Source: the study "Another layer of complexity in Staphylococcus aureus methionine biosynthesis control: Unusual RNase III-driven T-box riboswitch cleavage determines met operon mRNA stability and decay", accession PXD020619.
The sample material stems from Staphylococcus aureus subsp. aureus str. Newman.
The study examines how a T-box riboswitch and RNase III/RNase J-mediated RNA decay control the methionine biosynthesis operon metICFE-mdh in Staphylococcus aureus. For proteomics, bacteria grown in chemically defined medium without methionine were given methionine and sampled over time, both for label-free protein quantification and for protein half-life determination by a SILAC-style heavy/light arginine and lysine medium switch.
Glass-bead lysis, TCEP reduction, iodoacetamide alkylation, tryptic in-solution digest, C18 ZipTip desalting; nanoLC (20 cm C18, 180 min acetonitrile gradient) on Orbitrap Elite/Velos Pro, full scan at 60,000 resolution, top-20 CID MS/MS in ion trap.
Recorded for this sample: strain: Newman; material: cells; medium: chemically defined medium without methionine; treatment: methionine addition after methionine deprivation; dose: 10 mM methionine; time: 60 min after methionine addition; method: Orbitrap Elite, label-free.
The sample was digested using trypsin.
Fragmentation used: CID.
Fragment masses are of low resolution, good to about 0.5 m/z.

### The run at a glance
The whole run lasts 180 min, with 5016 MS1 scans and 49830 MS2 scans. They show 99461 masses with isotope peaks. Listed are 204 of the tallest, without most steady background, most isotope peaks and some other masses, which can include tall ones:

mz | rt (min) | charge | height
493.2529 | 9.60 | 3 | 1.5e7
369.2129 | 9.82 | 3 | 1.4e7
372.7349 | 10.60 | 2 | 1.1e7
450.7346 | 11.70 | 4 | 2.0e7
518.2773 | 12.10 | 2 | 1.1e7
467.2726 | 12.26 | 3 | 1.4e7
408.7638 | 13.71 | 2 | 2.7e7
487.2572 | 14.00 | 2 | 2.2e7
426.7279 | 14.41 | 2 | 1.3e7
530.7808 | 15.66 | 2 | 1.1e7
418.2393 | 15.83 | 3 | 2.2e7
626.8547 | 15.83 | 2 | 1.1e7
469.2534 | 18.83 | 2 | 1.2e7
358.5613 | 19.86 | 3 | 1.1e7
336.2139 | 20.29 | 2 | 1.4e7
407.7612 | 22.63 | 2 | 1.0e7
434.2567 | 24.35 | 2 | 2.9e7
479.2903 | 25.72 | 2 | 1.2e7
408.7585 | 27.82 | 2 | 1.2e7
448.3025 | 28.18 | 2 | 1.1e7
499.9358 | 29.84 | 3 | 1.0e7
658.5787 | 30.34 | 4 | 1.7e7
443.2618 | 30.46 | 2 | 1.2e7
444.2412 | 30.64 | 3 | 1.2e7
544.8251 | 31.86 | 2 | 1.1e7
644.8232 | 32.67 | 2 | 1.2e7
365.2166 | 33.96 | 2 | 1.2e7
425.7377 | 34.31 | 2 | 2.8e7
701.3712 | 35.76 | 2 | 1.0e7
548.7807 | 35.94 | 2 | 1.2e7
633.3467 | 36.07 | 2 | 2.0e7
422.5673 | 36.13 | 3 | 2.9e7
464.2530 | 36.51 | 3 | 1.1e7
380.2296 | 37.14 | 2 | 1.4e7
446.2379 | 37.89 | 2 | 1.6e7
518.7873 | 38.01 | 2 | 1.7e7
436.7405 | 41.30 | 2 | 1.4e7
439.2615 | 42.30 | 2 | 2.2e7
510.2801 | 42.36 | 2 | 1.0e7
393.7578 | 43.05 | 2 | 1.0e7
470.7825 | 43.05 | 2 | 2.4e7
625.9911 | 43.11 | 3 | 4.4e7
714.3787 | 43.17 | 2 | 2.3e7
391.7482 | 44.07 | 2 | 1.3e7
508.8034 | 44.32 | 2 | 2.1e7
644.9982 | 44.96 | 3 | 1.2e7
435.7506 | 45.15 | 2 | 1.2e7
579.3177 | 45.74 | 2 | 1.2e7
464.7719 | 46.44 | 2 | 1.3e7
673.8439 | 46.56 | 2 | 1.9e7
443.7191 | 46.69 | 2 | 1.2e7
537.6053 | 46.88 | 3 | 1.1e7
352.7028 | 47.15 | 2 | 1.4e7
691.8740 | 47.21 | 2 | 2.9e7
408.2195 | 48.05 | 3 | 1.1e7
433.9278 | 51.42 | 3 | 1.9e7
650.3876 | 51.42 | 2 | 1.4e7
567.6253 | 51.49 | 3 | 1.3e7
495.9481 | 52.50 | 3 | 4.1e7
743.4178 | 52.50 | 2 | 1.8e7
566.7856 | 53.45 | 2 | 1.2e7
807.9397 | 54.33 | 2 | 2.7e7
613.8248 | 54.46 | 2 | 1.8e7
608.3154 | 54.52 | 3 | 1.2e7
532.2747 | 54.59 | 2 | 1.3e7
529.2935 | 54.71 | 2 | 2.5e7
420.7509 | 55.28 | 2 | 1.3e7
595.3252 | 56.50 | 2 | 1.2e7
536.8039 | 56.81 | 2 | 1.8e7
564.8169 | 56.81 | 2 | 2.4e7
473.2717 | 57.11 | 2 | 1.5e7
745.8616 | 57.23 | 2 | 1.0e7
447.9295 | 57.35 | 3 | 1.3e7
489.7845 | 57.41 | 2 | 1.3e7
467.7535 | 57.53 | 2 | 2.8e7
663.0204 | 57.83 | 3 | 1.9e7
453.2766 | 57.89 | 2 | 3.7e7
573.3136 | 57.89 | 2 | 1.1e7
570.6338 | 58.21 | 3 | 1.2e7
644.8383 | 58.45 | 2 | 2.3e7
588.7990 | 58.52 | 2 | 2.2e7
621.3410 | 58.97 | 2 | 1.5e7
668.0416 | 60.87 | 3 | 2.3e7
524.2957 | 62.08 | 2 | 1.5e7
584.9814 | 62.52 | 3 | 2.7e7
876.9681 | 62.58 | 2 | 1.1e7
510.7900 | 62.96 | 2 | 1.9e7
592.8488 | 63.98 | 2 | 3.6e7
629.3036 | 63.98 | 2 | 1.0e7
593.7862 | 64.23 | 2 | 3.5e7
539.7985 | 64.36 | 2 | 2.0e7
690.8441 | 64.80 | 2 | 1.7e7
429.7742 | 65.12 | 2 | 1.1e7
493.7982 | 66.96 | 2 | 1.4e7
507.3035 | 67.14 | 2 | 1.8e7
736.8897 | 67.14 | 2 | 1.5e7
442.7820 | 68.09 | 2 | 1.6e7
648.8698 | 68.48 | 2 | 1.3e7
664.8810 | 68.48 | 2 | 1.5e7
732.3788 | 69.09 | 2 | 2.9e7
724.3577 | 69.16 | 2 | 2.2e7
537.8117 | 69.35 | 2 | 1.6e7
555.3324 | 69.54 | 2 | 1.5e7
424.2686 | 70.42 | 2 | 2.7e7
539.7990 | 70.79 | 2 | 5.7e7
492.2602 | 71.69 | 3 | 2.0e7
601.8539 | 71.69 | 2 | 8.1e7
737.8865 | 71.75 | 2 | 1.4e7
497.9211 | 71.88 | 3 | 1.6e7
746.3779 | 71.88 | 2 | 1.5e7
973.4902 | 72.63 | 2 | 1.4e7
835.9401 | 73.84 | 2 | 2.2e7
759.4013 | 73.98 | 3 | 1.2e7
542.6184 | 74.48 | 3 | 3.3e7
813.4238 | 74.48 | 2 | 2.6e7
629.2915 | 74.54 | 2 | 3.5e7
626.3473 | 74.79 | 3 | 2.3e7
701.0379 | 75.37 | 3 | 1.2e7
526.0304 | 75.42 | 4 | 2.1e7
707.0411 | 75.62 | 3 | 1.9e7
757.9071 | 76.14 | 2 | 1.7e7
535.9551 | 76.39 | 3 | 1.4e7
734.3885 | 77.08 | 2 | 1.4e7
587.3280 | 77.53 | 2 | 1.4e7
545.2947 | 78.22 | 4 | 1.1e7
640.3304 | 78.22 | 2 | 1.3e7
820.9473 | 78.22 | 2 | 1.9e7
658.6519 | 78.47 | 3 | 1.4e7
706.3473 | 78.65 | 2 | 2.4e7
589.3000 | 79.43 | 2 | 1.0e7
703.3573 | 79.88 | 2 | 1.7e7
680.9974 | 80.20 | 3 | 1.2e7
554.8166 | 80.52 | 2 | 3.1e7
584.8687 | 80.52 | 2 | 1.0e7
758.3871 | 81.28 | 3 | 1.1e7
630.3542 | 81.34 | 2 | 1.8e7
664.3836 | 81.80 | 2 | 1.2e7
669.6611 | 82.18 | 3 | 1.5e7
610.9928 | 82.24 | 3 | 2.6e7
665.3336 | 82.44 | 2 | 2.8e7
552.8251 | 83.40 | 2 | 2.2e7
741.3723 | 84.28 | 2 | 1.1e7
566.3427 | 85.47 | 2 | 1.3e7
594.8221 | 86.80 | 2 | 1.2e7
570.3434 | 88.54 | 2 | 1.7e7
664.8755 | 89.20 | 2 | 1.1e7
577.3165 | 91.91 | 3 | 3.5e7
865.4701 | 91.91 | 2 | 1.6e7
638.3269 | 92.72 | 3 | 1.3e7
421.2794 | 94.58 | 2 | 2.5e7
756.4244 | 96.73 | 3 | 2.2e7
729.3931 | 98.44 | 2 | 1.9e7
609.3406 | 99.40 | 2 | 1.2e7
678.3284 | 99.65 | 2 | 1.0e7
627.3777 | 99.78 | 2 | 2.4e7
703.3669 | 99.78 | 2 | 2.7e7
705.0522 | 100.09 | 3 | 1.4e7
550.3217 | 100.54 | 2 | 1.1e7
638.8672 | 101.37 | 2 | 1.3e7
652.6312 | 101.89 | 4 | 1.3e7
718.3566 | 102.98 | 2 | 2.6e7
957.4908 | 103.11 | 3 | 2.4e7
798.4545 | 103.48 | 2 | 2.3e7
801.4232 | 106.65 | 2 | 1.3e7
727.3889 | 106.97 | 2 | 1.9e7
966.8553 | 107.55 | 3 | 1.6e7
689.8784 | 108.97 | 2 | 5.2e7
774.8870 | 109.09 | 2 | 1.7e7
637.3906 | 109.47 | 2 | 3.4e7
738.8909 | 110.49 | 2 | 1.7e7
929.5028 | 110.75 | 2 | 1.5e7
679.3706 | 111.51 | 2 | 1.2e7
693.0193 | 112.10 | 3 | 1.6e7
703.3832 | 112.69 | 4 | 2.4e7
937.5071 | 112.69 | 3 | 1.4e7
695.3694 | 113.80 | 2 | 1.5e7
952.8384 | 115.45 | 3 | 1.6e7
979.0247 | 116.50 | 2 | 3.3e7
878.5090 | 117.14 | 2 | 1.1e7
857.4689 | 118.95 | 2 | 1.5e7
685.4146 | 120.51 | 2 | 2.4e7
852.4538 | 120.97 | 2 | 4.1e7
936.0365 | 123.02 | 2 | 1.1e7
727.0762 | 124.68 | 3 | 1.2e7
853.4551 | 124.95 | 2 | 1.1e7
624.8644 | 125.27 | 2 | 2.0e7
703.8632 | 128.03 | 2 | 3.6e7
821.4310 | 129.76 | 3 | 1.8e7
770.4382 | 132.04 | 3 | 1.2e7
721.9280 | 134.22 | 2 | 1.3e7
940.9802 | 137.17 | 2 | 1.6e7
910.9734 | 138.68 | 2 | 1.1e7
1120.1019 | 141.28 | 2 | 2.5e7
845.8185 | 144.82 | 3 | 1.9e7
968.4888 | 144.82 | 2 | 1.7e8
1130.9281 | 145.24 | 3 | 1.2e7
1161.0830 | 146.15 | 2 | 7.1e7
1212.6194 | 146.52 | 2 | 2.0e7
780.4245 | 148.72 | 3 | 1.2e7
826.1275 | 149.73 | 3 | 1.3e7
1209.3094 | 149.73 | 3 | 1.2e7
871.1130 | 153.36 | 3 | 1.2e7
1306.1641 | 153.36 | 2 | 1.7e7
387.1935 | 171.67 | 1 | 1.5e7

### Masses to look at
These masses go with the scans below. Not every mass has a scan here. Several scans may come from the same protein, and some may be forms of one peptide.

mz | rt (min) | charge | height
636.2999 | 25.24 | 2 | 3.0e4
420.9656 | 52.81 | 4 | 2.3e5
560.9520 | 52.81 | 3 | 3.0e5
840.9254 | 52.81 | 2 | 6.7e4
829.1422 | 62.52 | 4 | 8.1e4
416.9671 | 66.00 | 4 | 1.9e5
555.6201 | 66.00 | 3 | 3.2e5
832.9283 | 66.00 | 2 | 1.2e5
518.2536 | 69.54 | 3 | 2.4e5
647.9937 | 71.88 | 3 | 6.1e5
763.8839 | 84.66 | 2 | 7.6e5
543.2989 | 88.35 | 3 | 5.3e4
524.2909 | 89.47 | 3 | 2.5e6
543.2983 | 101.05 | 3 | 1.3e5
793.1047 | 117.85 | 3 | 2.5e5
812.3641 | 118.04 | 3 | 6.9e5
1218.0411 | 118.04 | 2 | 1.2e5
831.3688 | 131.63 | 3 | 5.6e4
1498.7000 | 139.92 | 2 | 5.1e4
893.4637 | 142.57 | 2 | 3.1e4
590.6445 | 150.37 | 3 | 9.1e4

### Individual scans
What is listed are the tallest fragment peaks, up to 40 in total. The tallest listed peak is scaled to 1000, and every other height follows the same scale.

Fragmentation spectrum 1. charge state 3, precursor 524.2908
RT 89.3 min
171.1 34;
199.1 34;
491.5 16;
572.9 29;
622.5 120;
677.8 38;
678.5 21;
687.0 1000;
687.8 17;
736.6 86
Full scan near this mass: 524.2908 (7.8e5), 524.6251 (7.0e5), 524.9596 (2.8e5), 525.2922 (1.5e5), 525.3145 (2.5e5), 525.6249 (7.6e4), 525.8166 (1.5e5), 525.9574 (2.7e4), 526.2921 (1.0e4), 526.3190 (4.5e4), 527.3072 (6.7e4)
What it could be: {"VVEVDQALLDKWR": 0.90}
Protein: Isoleucine--tRNA ligase (ileS, A6QG93)
What each peak is:
171.1  a2
199.1  b2
572.9  y9^2
622.5  y10^2
677.8  y11-18^2
687.0  y11^2
736.6  y12^2

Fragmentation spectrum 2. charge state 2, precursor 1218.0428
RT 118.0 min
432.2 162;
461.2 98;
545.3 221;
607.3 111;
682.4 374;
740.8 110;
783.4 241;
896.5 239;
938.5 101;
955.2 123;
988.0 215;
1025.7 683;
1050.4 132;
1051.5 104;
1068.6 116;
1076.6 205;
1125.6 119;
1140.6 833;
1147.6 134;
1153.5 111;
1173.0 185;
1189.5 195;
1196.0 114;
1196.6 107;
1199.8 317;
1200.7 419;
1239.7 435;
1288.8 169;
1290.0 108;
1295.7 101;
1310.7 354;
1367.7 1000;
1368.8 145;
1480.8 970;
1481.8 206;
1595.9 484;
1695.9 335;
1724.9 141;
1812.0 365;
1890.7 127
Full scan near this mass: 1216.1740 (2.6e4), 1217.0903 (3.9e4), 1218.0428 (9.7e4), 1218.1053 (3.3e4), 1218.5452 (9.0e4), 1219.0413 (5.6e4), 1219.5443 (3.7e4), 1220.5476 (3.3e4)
What it could be: {"C(cam)WNYSEDLGAVDELTHLC(cam)PR": 0.99}
Protein: Isoleucine--tRNA ligase (ileS, A6QG93)
What each peak is:
432.2  y3
461.2  b3
545.3  y4
607.3  b4-17
682.4  y5
740.8  y13^2
783.4  y6
896.5  y7
955.2  b7
988.0  y17^2
1025.7  y8
1050.4  b8-18
1068.6  b8
1125.6  b9
1140.6  y9
1196.6  b10
1239.7  y10
1295.7  b11
1310.7  y11
1367.7  y12
1368.8  y12 iso1
1480.8  y13
1481.8  y13 iso1
1595.9  y14
1724.9  y15
1812.0  y16
1890.7  b16

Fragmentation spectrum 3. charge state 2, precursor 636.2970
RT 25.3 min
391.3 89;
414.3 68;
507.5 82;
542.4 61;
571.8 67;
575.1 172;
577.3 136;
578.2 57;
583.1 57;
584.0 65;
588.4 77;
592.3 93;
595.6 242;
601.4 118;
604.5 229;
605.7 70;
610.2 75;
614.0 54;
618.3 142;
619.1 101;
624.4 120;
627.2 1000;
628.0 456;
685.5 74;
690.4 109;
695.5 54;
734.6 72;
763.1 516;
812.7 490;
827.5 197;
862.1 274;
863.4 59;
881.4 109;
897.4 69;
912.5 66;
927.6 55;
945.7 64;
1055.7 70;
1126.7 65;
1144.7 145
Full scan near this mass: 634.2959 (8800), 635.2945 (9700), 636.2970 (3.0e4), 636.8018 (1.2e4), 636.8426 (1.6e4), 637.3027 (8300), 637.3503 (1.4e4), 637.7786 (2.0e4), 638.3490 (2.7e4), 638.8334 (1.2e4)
What it could be: {"EESVHLADM(ox)PK": 0.90}
Protein: Isoleucine--tRNA ligase (ileS, A6QG93)
What each peak is:
391.3  y3
414.3  y7^2
507.5  y9^2
571.8  y10^2
577.3  y5
578.2  y5 iso1
627.2  precursor-18^2
690.4  y6
695.5  b6
827.5  y7
863.4  b8-18
881.4  b8

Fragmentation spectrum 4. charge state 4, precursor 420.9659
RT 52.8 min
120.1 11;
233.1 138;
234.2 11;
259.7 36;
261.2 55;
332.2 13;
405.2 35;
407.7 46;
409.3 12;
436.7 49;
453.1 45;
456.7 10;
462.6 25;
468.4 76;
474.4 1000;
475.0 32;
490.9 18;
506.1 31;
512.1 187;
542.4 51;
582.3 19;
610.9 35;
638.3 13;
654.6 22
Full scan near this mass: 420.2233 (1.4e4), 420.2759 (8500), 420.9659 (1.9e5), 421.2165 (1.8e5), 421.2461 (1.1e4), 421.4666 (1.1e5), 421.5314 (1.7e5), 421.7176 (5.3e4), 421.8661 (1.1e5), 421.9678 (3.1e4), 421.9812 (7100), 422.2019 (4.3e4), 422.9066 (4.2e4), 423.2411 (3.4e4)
What it could be: {"FLLSHGFVM(ox)DGEGKK": 0.99}
Protein: Isoleucine--tRNA ligase (ileS, A6QG93)
What each peak is:
233.1  a2
259.7  y5^2
261.2  b2
407.7  y11^3
436.7  y12^3
474.4  y13^3
512.1  y14^3
542.4  y10^2
654.6  y12^2

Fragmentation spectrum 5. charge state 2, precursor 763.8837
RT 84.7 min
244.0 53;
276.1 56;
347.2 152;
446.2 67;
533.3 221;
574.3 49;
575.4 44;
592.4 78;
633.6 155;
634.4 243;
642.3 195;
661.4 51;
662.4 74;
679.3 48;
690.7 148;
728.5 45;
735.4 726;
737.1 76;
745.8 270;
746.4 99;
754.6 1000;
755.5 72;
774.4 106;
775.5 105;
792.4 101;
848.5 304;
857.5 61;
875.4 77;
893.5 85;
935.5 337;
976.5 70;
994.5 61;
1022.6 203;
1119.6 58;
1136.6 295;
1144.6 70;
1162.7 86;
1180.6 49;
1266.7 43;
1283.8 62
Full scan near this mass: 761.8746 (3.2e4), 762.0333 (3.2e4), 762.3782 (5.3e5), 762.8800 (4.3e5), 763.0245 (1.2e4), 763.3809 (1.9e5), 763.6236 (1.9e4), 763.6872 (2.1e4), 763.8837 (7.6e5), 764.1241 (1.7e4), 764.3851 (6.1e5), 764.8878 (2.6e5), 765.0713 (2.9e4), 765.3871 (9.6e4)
What it could be: {"GWFNSSITTSVATR": 0.99}
Protein: Isoleucine--tRNA ligase (ileS, A6QG93)
What each peak is:
244.0  b2
276.1  y2
347.2  y3
446.2  y4
533.3  y5
574.3  b5-18
592.4  b5
633.6  y12-18^2
634.4  y6
642.3  y12^2
661.4  b6-18
662.4  b6-17
679.3  b6
735.4  y7
754.6  precursor-18^2
774.4  b7-18
792.4  b7
848.5  y8
875.4  b8-18
893.5  b8
935.5  y9
976.5  b9-18
994.5  b9
1022.6  y10
1119.6  y11-17
1136.6  y11
1162.7  b11-18
1180.6  b11
1266.7  y12-17
1283.8  y12

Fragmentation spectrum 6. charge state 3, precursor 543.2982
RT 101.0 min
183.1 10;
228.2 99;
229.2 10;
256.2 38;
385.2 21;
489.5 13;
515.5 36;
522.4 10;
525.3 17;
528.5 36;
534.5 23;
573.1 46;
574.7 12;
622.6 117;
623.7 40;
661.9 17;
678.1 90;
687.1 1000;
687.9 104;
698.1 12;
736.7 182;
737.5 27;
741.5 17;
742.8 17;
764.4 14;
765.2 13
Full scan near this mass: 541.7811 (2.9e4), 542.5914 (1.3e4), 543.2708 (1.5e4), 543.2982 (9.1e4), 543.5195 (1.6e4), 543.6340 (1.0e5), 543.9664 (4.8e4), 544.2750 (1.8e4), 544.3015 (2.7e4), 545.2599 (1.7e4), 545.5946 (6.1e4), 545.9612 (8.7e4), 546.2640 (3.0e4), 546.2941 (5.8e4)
Against scan 1, this peptide measures about 57.02 Da heavier. The peaks in common include that scan's y9^2, y10^2, y11^2 and y12^2. Shifted by that mass: that scan's b2 to 256.2.
What it could be: {"(cam)-VVEVDQALLDKWR": 0.70}
Protein: Isoleucine--tRNA ligase (ileS, A6QG93), if the peptide is right
What each peak is:
228.2  a2
256.2  b2
385.2  b3
515.5  y8^2
573.1  y9^2
622.6  y10^2
678.1  y11-18^2
687.1  y11^2
736.7  y12^2

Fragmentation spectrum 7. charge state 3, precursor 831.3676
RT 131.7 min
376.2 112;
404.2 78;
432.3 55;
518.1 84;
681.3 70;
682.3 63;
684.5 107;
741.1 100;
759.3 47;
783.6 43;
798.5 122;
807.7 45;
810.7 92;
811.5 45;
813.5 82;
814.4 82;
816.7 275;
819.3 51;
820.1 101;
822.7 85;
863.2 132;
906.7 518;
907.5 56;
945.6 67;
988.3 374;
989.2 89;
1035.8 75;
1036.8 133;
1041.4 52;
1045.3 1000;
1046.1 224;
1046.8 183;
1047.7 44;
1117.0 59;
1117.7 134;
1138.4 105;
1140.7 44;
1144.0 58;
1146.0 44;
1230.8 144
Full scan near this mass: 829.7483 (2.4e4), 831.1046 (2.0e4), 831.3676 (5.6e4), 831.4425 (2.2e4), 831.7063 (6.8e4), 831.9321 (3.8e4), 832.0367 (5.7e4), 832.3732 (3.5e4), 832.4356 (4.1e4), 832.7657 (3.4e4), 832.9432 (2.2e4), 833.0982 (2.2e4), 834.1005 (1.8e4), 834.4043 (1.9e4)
Relative to scan 2, the neutral mass is about 57.01 Da heavier. The peaks in common include that scan's y3, y6, y9, y13^2 and y17^2. Moved by the same mass: that scan's b3 to 518.1.
What it could be: {"(cam)-C(cam)WNYSEDLGAVDELTHLC(cam)PR": 0.85}
Protein: Isoleucine--tRNA ligase (ileS, A6QG93)
What each peak is:
376.2  a2
404.2  b2
432.3  y3
518.1  b3
681.3  b4
684.5  y12^2
741.1  y13^2
759.3  y19^3
783.6  y6
798.5  y14^2
863.2  y15^2
906.7  y16^2
988.3  y17^2
1045.3  y18^2
1138.4  y19^2
1140.7  y9

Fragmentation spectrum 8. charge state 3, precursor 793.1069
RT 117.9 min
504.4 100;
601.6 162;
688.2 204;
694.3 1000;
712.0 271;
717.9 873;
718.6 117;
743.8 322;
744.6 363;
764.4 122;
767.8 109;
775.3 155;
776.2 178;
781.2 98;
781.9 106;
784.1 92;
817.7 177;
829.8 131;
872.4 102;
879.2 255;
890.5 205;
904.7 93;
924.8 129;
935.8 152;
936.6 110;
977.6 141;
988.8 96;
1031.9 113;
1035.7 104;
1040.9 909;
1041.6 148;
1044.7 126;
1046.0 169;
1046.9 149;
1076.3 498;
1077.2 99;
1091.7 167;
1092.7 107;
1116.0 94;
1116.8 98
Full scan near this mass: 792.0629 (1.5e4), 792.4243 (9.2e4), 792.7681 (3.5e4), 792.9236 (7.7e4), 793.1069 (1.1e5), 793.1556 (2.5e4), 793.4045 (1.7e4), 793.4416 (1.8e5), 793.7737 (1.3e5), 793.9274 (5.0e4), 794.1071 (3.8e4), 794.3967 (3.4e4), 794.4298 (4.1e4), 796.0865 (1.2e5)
What it could be: {"LLAPILVHTAEEVWSHTPHVK": 0.90}
Protein: Isoleucine--tRNA ligase (ileS, A6QG93)
What each peak is:
694.3  b13^2 or y18^3
717.9  y19^3
718.6  y6
744.6  b20^3
879.2  y15^2
935.8  y16^2
1040.9  y18^2
1076.3  y19^2
1116.0  b20^2

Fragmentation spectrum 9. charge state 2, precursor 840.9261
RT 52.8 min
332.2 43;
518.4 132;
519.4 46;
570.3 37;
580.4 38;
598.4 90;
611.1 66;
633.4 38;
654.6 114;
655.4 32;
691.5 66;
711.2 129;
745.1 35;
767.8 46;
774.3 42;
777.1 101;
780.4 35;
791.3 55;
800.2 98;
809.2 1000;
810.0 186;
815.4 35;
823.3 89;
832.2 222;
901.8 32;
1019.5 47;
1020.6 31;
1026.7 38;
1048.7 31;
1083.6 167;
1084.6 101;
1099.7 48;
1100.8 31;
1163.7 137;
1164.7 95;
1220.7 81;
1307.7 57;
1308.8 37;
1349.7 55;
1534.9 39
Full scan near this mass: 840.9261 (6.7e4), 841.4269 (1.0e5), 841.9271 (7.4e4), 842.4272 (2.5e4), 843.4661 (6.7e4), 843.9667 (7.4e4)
What it could be: {"FLLSHGFVM(ox)DGEGKK": 0.99}
Protein: Isoleucine--tRNA ligase (ileS, A6QG93)
What each peak is:
332.2  y3
518.4  y5
519.4  y5 iso1
570.3  a5
580.4  b5-18
598.4  b5
633.4  y6
654.6  y12^2
711.2  y13^2
780.4  y7
832.2  precursor-18^2
901.8  b8
1026.7  y9
1048.7  b9
1083.6  y10
1084.6  y10 iso1
1163.7  b10
1164.7  b10 iso1
1220.7  y11 or b11
1307.7  y12
1308.8  y12 iso1
1349.7  b12
1534.9  b14

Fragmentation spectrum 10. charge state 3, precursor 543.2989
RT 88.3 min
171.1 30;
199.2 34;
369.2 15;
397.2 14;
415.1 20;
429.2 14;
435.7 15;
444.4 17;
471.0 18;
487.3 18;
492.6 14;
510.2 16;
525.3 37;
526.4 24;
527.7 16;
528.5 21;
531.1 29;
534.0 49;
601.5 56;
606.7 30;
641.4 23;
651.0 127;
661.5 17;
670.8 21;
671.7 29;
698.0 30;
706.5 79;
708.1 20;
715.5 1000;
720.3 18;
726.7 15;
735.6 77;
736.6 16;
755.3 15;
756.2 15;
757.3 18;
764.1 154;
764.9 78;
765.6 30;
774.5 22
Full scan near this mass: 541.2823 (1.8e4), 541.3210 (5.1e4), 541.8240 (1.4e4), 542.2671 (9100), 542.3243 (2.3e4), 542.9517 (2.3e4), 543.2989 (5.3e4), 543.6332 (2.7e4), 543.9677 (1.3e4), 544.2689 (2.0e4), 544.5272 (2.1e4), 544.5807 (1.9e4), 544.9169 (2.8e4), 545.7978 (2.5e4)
Relative to scan 1, this peptide measures about 57.02 Da heavier. The peaks in common include that scan's b2. Moved by the same mass, divided by the ion's charge: scan 1's y9^2 to 601.5, y10^2 to 651.0, y11^2 to 715.5.
What it could be: {"VVEVDQALLDK(cam)WR": 0.50, "VVEVDQALLD(cam)KWR": 0.20}
Protein: Isoleucine--tRNA ligase (ileS, A6QG93), if the peptide is right
What each peak is (top candidate):
171.1  a2
199.2  b2
601.5  y9^2
651.0  y10^2
706.5  y11-18^2
715.5  y11^2
774.5  y5

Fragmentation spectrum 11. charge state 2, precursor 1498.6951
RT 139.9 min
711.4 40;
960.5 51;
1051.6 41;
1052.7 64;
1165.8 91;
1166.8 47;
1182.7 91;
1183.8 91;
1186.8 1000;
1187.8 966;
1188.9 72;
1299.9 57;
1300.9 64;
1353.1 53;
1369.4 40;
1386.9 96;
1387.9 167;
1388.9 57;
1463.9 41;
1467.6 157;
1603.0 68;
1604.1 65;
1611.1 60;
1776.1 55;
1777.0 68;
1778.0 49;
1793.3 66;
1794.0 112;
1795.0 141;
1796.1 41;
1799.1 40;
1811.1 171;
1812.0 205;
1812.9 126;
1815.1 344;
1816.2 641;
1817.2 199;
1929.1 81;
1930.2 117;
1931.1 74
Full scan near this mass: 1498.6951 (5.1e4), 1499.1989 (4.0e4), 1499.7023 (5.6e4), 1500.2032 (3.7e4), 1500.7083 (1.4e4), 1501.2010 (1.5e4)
What it could be: {"FM(ox)LGNINDFNPDTDSIPESELLEVDR": 0.90}
Protein: Isoleucine--tRNA ligase (ileS, A6QG93)
What each peak is:
1051.6  b9-17
1165.8  b10-17
1166.8  b10-17 iso1
1182.7  b10
1186.8  y10
1299.9  y11
1386.9  y12
1603.0  y14
1604.1  y14 iso1
1794.0  b16-17
1795.0  b16-17 iso1
1811.1  b16
1812.0  b16 iso1
1815.1  y16
1929.1  y17
1930.2  y17 iso1

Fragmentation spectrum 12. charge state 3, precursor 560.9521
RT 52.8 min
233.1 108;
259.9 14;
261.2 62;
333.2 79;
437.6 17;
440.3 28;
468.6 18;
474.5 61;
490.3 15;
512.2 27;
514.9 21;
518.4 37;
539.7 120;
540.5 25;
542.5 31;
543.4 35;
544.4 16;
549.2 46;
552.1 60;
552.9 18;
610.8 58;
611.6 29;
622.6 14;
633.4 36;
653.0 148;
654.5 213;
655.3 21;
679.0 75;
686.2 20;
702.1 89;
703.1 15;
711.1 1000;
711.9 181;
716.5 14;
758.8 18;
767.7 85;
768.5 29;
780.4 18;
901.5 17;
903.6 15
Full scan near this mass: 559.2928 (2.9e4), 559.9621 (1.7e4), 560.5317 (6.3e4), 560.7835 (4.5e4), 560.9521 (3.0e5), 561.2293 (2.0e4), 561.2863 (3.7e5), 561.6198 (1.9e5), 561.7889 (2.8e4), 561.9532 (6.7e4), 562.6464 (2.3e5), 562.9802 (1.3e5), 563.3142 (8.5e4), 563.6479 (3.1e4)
The same neutral mass as scan 4, in a different charge state and at about the same time. Shared peaks include scan 4's b2, y10^2, y12^2 and y13^3.
What it could be: {"FLLSHGFVM(ox)DGEGKK": 0.99}
Protein: Isoleucine--tRNA ligase (ileS, A6QG93)
What each peak is:
233.1  a2
261.2  b2
440.3  y8^2
474.5  y13^3
518.4  y5
542.5  y10^2
633.4  y6
654.5  y12^2
702.1  y13-18^2
711.1  y13^2
767.7  y14^2 or b14^2
780.4  y7
901.5  b8

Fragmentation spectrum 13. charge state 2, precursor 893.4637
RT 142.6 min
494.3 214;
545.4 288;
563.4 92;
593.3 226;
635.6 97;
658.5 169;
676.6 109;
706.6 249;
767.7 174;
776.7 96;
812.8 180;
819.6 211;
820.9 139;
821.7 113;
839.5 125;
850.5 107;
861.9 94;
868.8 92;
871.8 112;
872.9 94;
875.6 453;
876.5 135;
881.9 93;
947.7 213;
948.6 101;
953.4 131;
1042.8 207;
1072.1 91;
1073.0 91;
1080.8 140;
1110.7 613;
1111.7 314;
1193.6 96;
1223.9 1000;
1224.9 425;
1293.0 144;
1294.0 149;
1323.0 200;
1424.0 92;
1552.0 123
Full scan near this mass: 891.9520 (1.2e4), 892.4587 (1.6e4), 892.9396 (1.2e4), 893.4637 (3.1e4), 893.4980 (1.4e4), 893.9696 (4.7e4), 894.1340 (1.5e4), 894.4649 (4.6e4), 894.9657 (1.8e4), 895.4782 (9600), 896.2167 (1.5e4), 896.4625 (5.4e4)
What it could be: {"SM(ox)QTVLYQILVDMTK": 0.99}
Protein: Isoleucine--tRNA ligase (ileS, A6QG93)
What each peak is:
494.3  y4
545.4  b5-18
563.4  b5
593.3  y5
658.5  b6-18
676.6  b6
706.6  y6
767.7  y13-18^2
776.7  y13^2
819.6  y7
839.5  b7
947.7  y8
948.6  y8 iso1
1080.8  b9
1110.7  y9
1111.7  y9 iso1
1193.6  b10
1223.9  y10
1224.9  y10 iso1
1293.0  b11
1323.0  y11
1424.0  y12
1552.0  y13

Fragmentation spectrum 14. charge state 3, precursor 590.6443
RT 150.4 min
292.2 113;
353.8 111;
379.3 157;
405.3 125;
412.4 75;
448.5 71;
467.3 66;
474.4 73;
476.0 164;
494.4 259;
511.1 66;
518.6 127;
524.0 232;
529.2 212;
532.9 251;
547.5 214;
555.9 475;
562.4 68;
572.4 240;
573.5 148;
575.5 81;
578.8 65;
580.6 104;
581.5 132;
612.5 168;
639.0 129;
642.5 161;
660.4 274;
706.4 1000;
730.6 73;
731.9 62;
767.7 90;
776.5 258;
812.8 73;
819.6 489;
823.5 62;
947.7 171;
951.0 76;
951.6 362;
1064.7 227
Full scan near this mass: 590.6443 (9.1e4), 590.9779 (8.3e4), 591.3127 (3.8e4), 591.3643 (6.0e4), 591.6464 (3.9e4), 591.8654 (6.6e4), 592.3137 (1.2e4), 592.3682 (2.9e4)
Against scan 13, this peptide measures about 16.00 Da lighter. The peaks in common include scan 13's y4, y6, y7, y8 and y13^2. Shifted by that mass: that scan's b5 to 547.5, b6 to 660.4, b7 to 823.5, b9 to 1064.7.
What it could be: {"SMQTVLYQILVDMTK": 0.99}
Protein: Isoleucine--tRNA ligase (ileS, A6QG93)
What each peak is:
353.8  y6^2
379.3  y3
412.4  b7^2
448.5  b4
467.3  b8-18^2
474.4  y8^2
494.4  y4
524.0  b9-18^2
532.9  b9^2
547.5  b5
555.9  y9^2
575.5  y5-18
580.6  b10-18^2
612.5  y10^2
639.0  b11^2
642.5  b6-18
660.4  b6
706.4  y6
767.7  y13-18^2
776.5  y13^2
812.8  b14^2
819.6  y7
823.5  b7
947.7  y8
951.6  b8
1064.7  b9

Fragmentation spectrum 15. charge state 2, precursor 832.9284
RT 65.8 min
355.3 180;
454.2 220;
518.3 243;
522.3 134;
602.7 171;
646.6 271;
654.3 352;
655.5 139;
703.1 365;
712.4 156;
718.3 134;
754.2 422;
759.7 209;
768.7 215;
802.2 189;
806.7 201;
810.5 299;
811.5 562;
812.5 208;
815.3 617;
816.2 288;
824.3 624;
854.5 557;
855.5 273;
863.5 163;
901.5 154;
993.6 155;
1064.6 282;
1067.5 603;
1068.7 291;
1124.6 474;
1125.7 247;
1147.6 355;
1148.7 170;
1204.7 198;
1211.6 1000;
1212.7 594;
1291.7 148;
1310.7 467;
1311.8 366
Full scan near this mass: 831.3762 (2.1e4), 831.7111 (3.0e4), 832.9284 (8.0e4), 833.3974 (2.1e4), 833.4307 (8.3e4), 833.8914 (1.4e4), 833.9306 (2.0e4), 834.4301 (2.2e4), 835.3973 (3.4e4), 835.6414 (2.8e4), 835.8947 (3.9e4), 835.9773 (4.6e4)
Compared with scan 12, this peptide measures about 15.99 Da lighter. Shared peaks include that scan's b8 and y5. Moved by the same mass, divided by the ion's charge: that scan's y12^2 to 646.6, y13^2 to 703.1.
What it could be: {"FLLSHGFVMDGEGKK": 0.99}
Protein: Isoleucine--tRNA ligase (ileS, A6QG93)
What each peak is:
518.3  y5
602.7  y11^2 or b11^2
646.6  y12^2
703.1  y13^2
759.7  y14^2
824.3  precursor-18^2
863.5  y8
901.5  b8
1067.5  y10
1068.7  y10 iso1
1147.6  b10
1148.7  b10 iso1
1204.7  y11 or b11
1291.7  y12

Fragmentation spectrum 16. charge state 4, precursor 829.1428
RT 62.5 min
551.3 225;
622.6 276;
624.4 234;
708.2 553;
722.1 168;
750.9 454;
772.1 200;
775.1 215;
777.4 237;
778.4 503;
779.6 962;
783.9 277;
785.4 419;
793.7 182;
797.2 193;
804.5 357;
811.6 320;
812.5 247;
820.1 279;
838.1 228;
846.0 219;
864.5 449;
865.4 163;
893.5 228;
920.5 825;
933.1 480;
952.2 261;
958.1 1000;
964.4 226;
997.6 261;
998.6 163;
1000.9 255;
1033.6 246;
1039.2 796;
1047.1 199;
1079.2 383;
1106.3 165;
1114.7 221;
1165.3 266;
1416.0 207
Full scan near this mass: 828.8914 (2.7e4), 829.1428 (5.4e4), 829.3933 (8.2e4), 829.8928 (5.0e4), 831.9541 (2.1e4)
What it could be: {"VVDKLDDQATAYEHGDIVIEHADGEKC(cam)ER isolated at M+1": 0.98}
Protein: Isoleucine--tRNA ligase (ileS, A6QG93)
What each peak is:
551.3  y9^2
622.6  y16^3
624.4  b17^3
722.1  y12^2
777.4  y20^3
778.4  y6
783.9  b21^3
785.4  b7
793.7  b14^2
846.0  b23^3
864.5  y15^2
893.5  y7
920.5  y24^3
933.1  y16^2
958.1  y25^3
964.4  y8
997.6  y17^2
1039.2  y27^3
1047.1  b28^3
1079.2  y18^2
1114.7  y19^2
1165.3  y20^2

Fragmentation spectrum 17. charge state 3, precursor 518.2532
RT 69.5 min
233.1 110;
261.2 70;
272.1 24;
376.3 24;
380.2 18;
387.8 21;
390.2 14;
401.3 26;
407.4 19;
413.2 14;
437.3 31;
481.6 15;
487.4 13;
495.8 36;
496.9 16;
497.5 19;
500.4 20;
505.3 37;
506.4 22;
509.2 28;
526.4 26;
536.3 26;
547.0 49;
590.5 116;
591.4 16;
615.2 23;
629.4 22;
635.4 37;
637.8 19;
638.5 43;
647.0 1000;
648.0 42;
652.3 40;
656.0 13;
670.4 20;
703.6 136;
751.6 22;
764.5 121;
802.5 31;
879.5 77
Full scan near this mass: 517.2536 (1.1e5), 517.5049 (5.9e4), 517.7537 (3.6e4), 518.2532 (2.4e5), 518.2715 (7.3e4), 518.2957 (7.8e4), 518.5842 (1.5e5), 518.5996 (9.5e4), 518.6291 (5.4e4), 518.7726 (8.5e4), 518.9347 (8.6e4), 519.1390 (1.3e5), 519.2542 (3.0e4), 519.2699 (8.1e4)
Compared with scan 12, this peptide measures about 128.10 Da lighter. The peaks in common include that scan's b2. Shifted by that mass, divided by the ion's charge: that scan's y5 to 390.2 (y4 here), y6 to 505.3 (y5 here), y7 to 652.3 (y6 here), y8^2 to 376.3 (y7^2 here), y12^2 to 590.5 (y11^2 here).
What it could be: {"FLLSHGFVM(ox)DGEGK": 0.99}
Protein: Isoleucine--tRNA ligase (ileS, A6QG93)
What each peak is:
233.1  a2
261.2  b2
376.3  y7^2
390.2  y4
505.3  y5
547.0  y10^2
590.5  y11^2
647.0  y12^2
652.3  y6
703.6  y13^2
802.5  b7

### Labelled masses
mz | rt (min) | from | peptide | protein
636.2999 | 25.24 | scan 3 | EESVHLADM(ox)PK | ileS
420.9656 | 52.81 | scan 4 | FLLSHGFVM(ox)DGEGKK | ileS
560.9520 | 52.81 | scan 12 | FLLSHGFVM(ox)DGEGKK | ileS
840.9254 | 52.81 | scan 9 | FLLSHGFVM(ox)DGEGKK | ileS
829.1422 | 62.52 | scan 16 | VVDKLDDQATAYEHGDIVIEHADGEKC(cam)ER isolated at M+1 | ileS
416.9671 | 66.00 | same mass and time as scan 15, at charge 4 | FLLSHGFVMDGEGKK | ileS
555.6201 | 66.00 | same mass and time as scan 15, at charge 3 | FLLSHGFVMDGEGKK | ileS
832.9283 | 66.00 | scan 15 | FLLSHGFVMDGEGKK | ileS
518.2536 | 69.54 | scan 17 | FLLSHGFVM(ox)DGEGK | ileS
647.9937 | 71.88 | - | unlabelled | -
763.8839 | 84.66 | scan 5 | GWFNSSITTSVATR | ileS
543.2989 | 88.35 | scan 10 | VVEVDQALLDK(cam)WR (uncertain) | ileS, if the peptide is right
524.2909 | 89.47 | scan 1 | VVEVDQALLDKWR | ileS
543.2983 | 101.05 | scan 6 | (cam)-VVEVDQALLDKWR (uncertain) | ileS, if the peptide is right
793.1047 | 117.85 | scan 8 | LLAPILVHTAEEVWSHTPHVK | ileS
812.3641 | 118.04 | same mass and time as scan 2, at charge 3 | C(cam)WNYSEDLGAVDELTHLC(cam)PR | ileS
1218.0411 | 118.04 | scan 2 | C(cam)WNYSEDLGAVDELTHLC(cam)PR | ileS
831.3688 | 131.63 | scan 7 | (cam)-C(cam)WNYSEDLGAVDELTHLC(cam)PR | ileS
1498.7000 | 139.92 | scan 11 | FM(ox)LGNINDFNPDTDSIPESELLEVDR | ileS
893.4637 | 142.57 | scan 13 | SM(ox)QTVLYQILVDMTK | ileS
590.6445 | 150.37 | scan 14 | SMQTVLYQILVDMTK | ileS

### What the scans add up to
- Scans 1, 2, 3, 4, 5, 7, 8, 9, 11, 12, 13, 14, 15, 16 and 17: 10 peptides of Isoleucine--tRNA ligase (ileS, A6QG93). These scans cover residues 561-574, 581-595, 654-679, 740-799 and 860-908 of its 917 residues. Scans 6 and 10 may belong here too.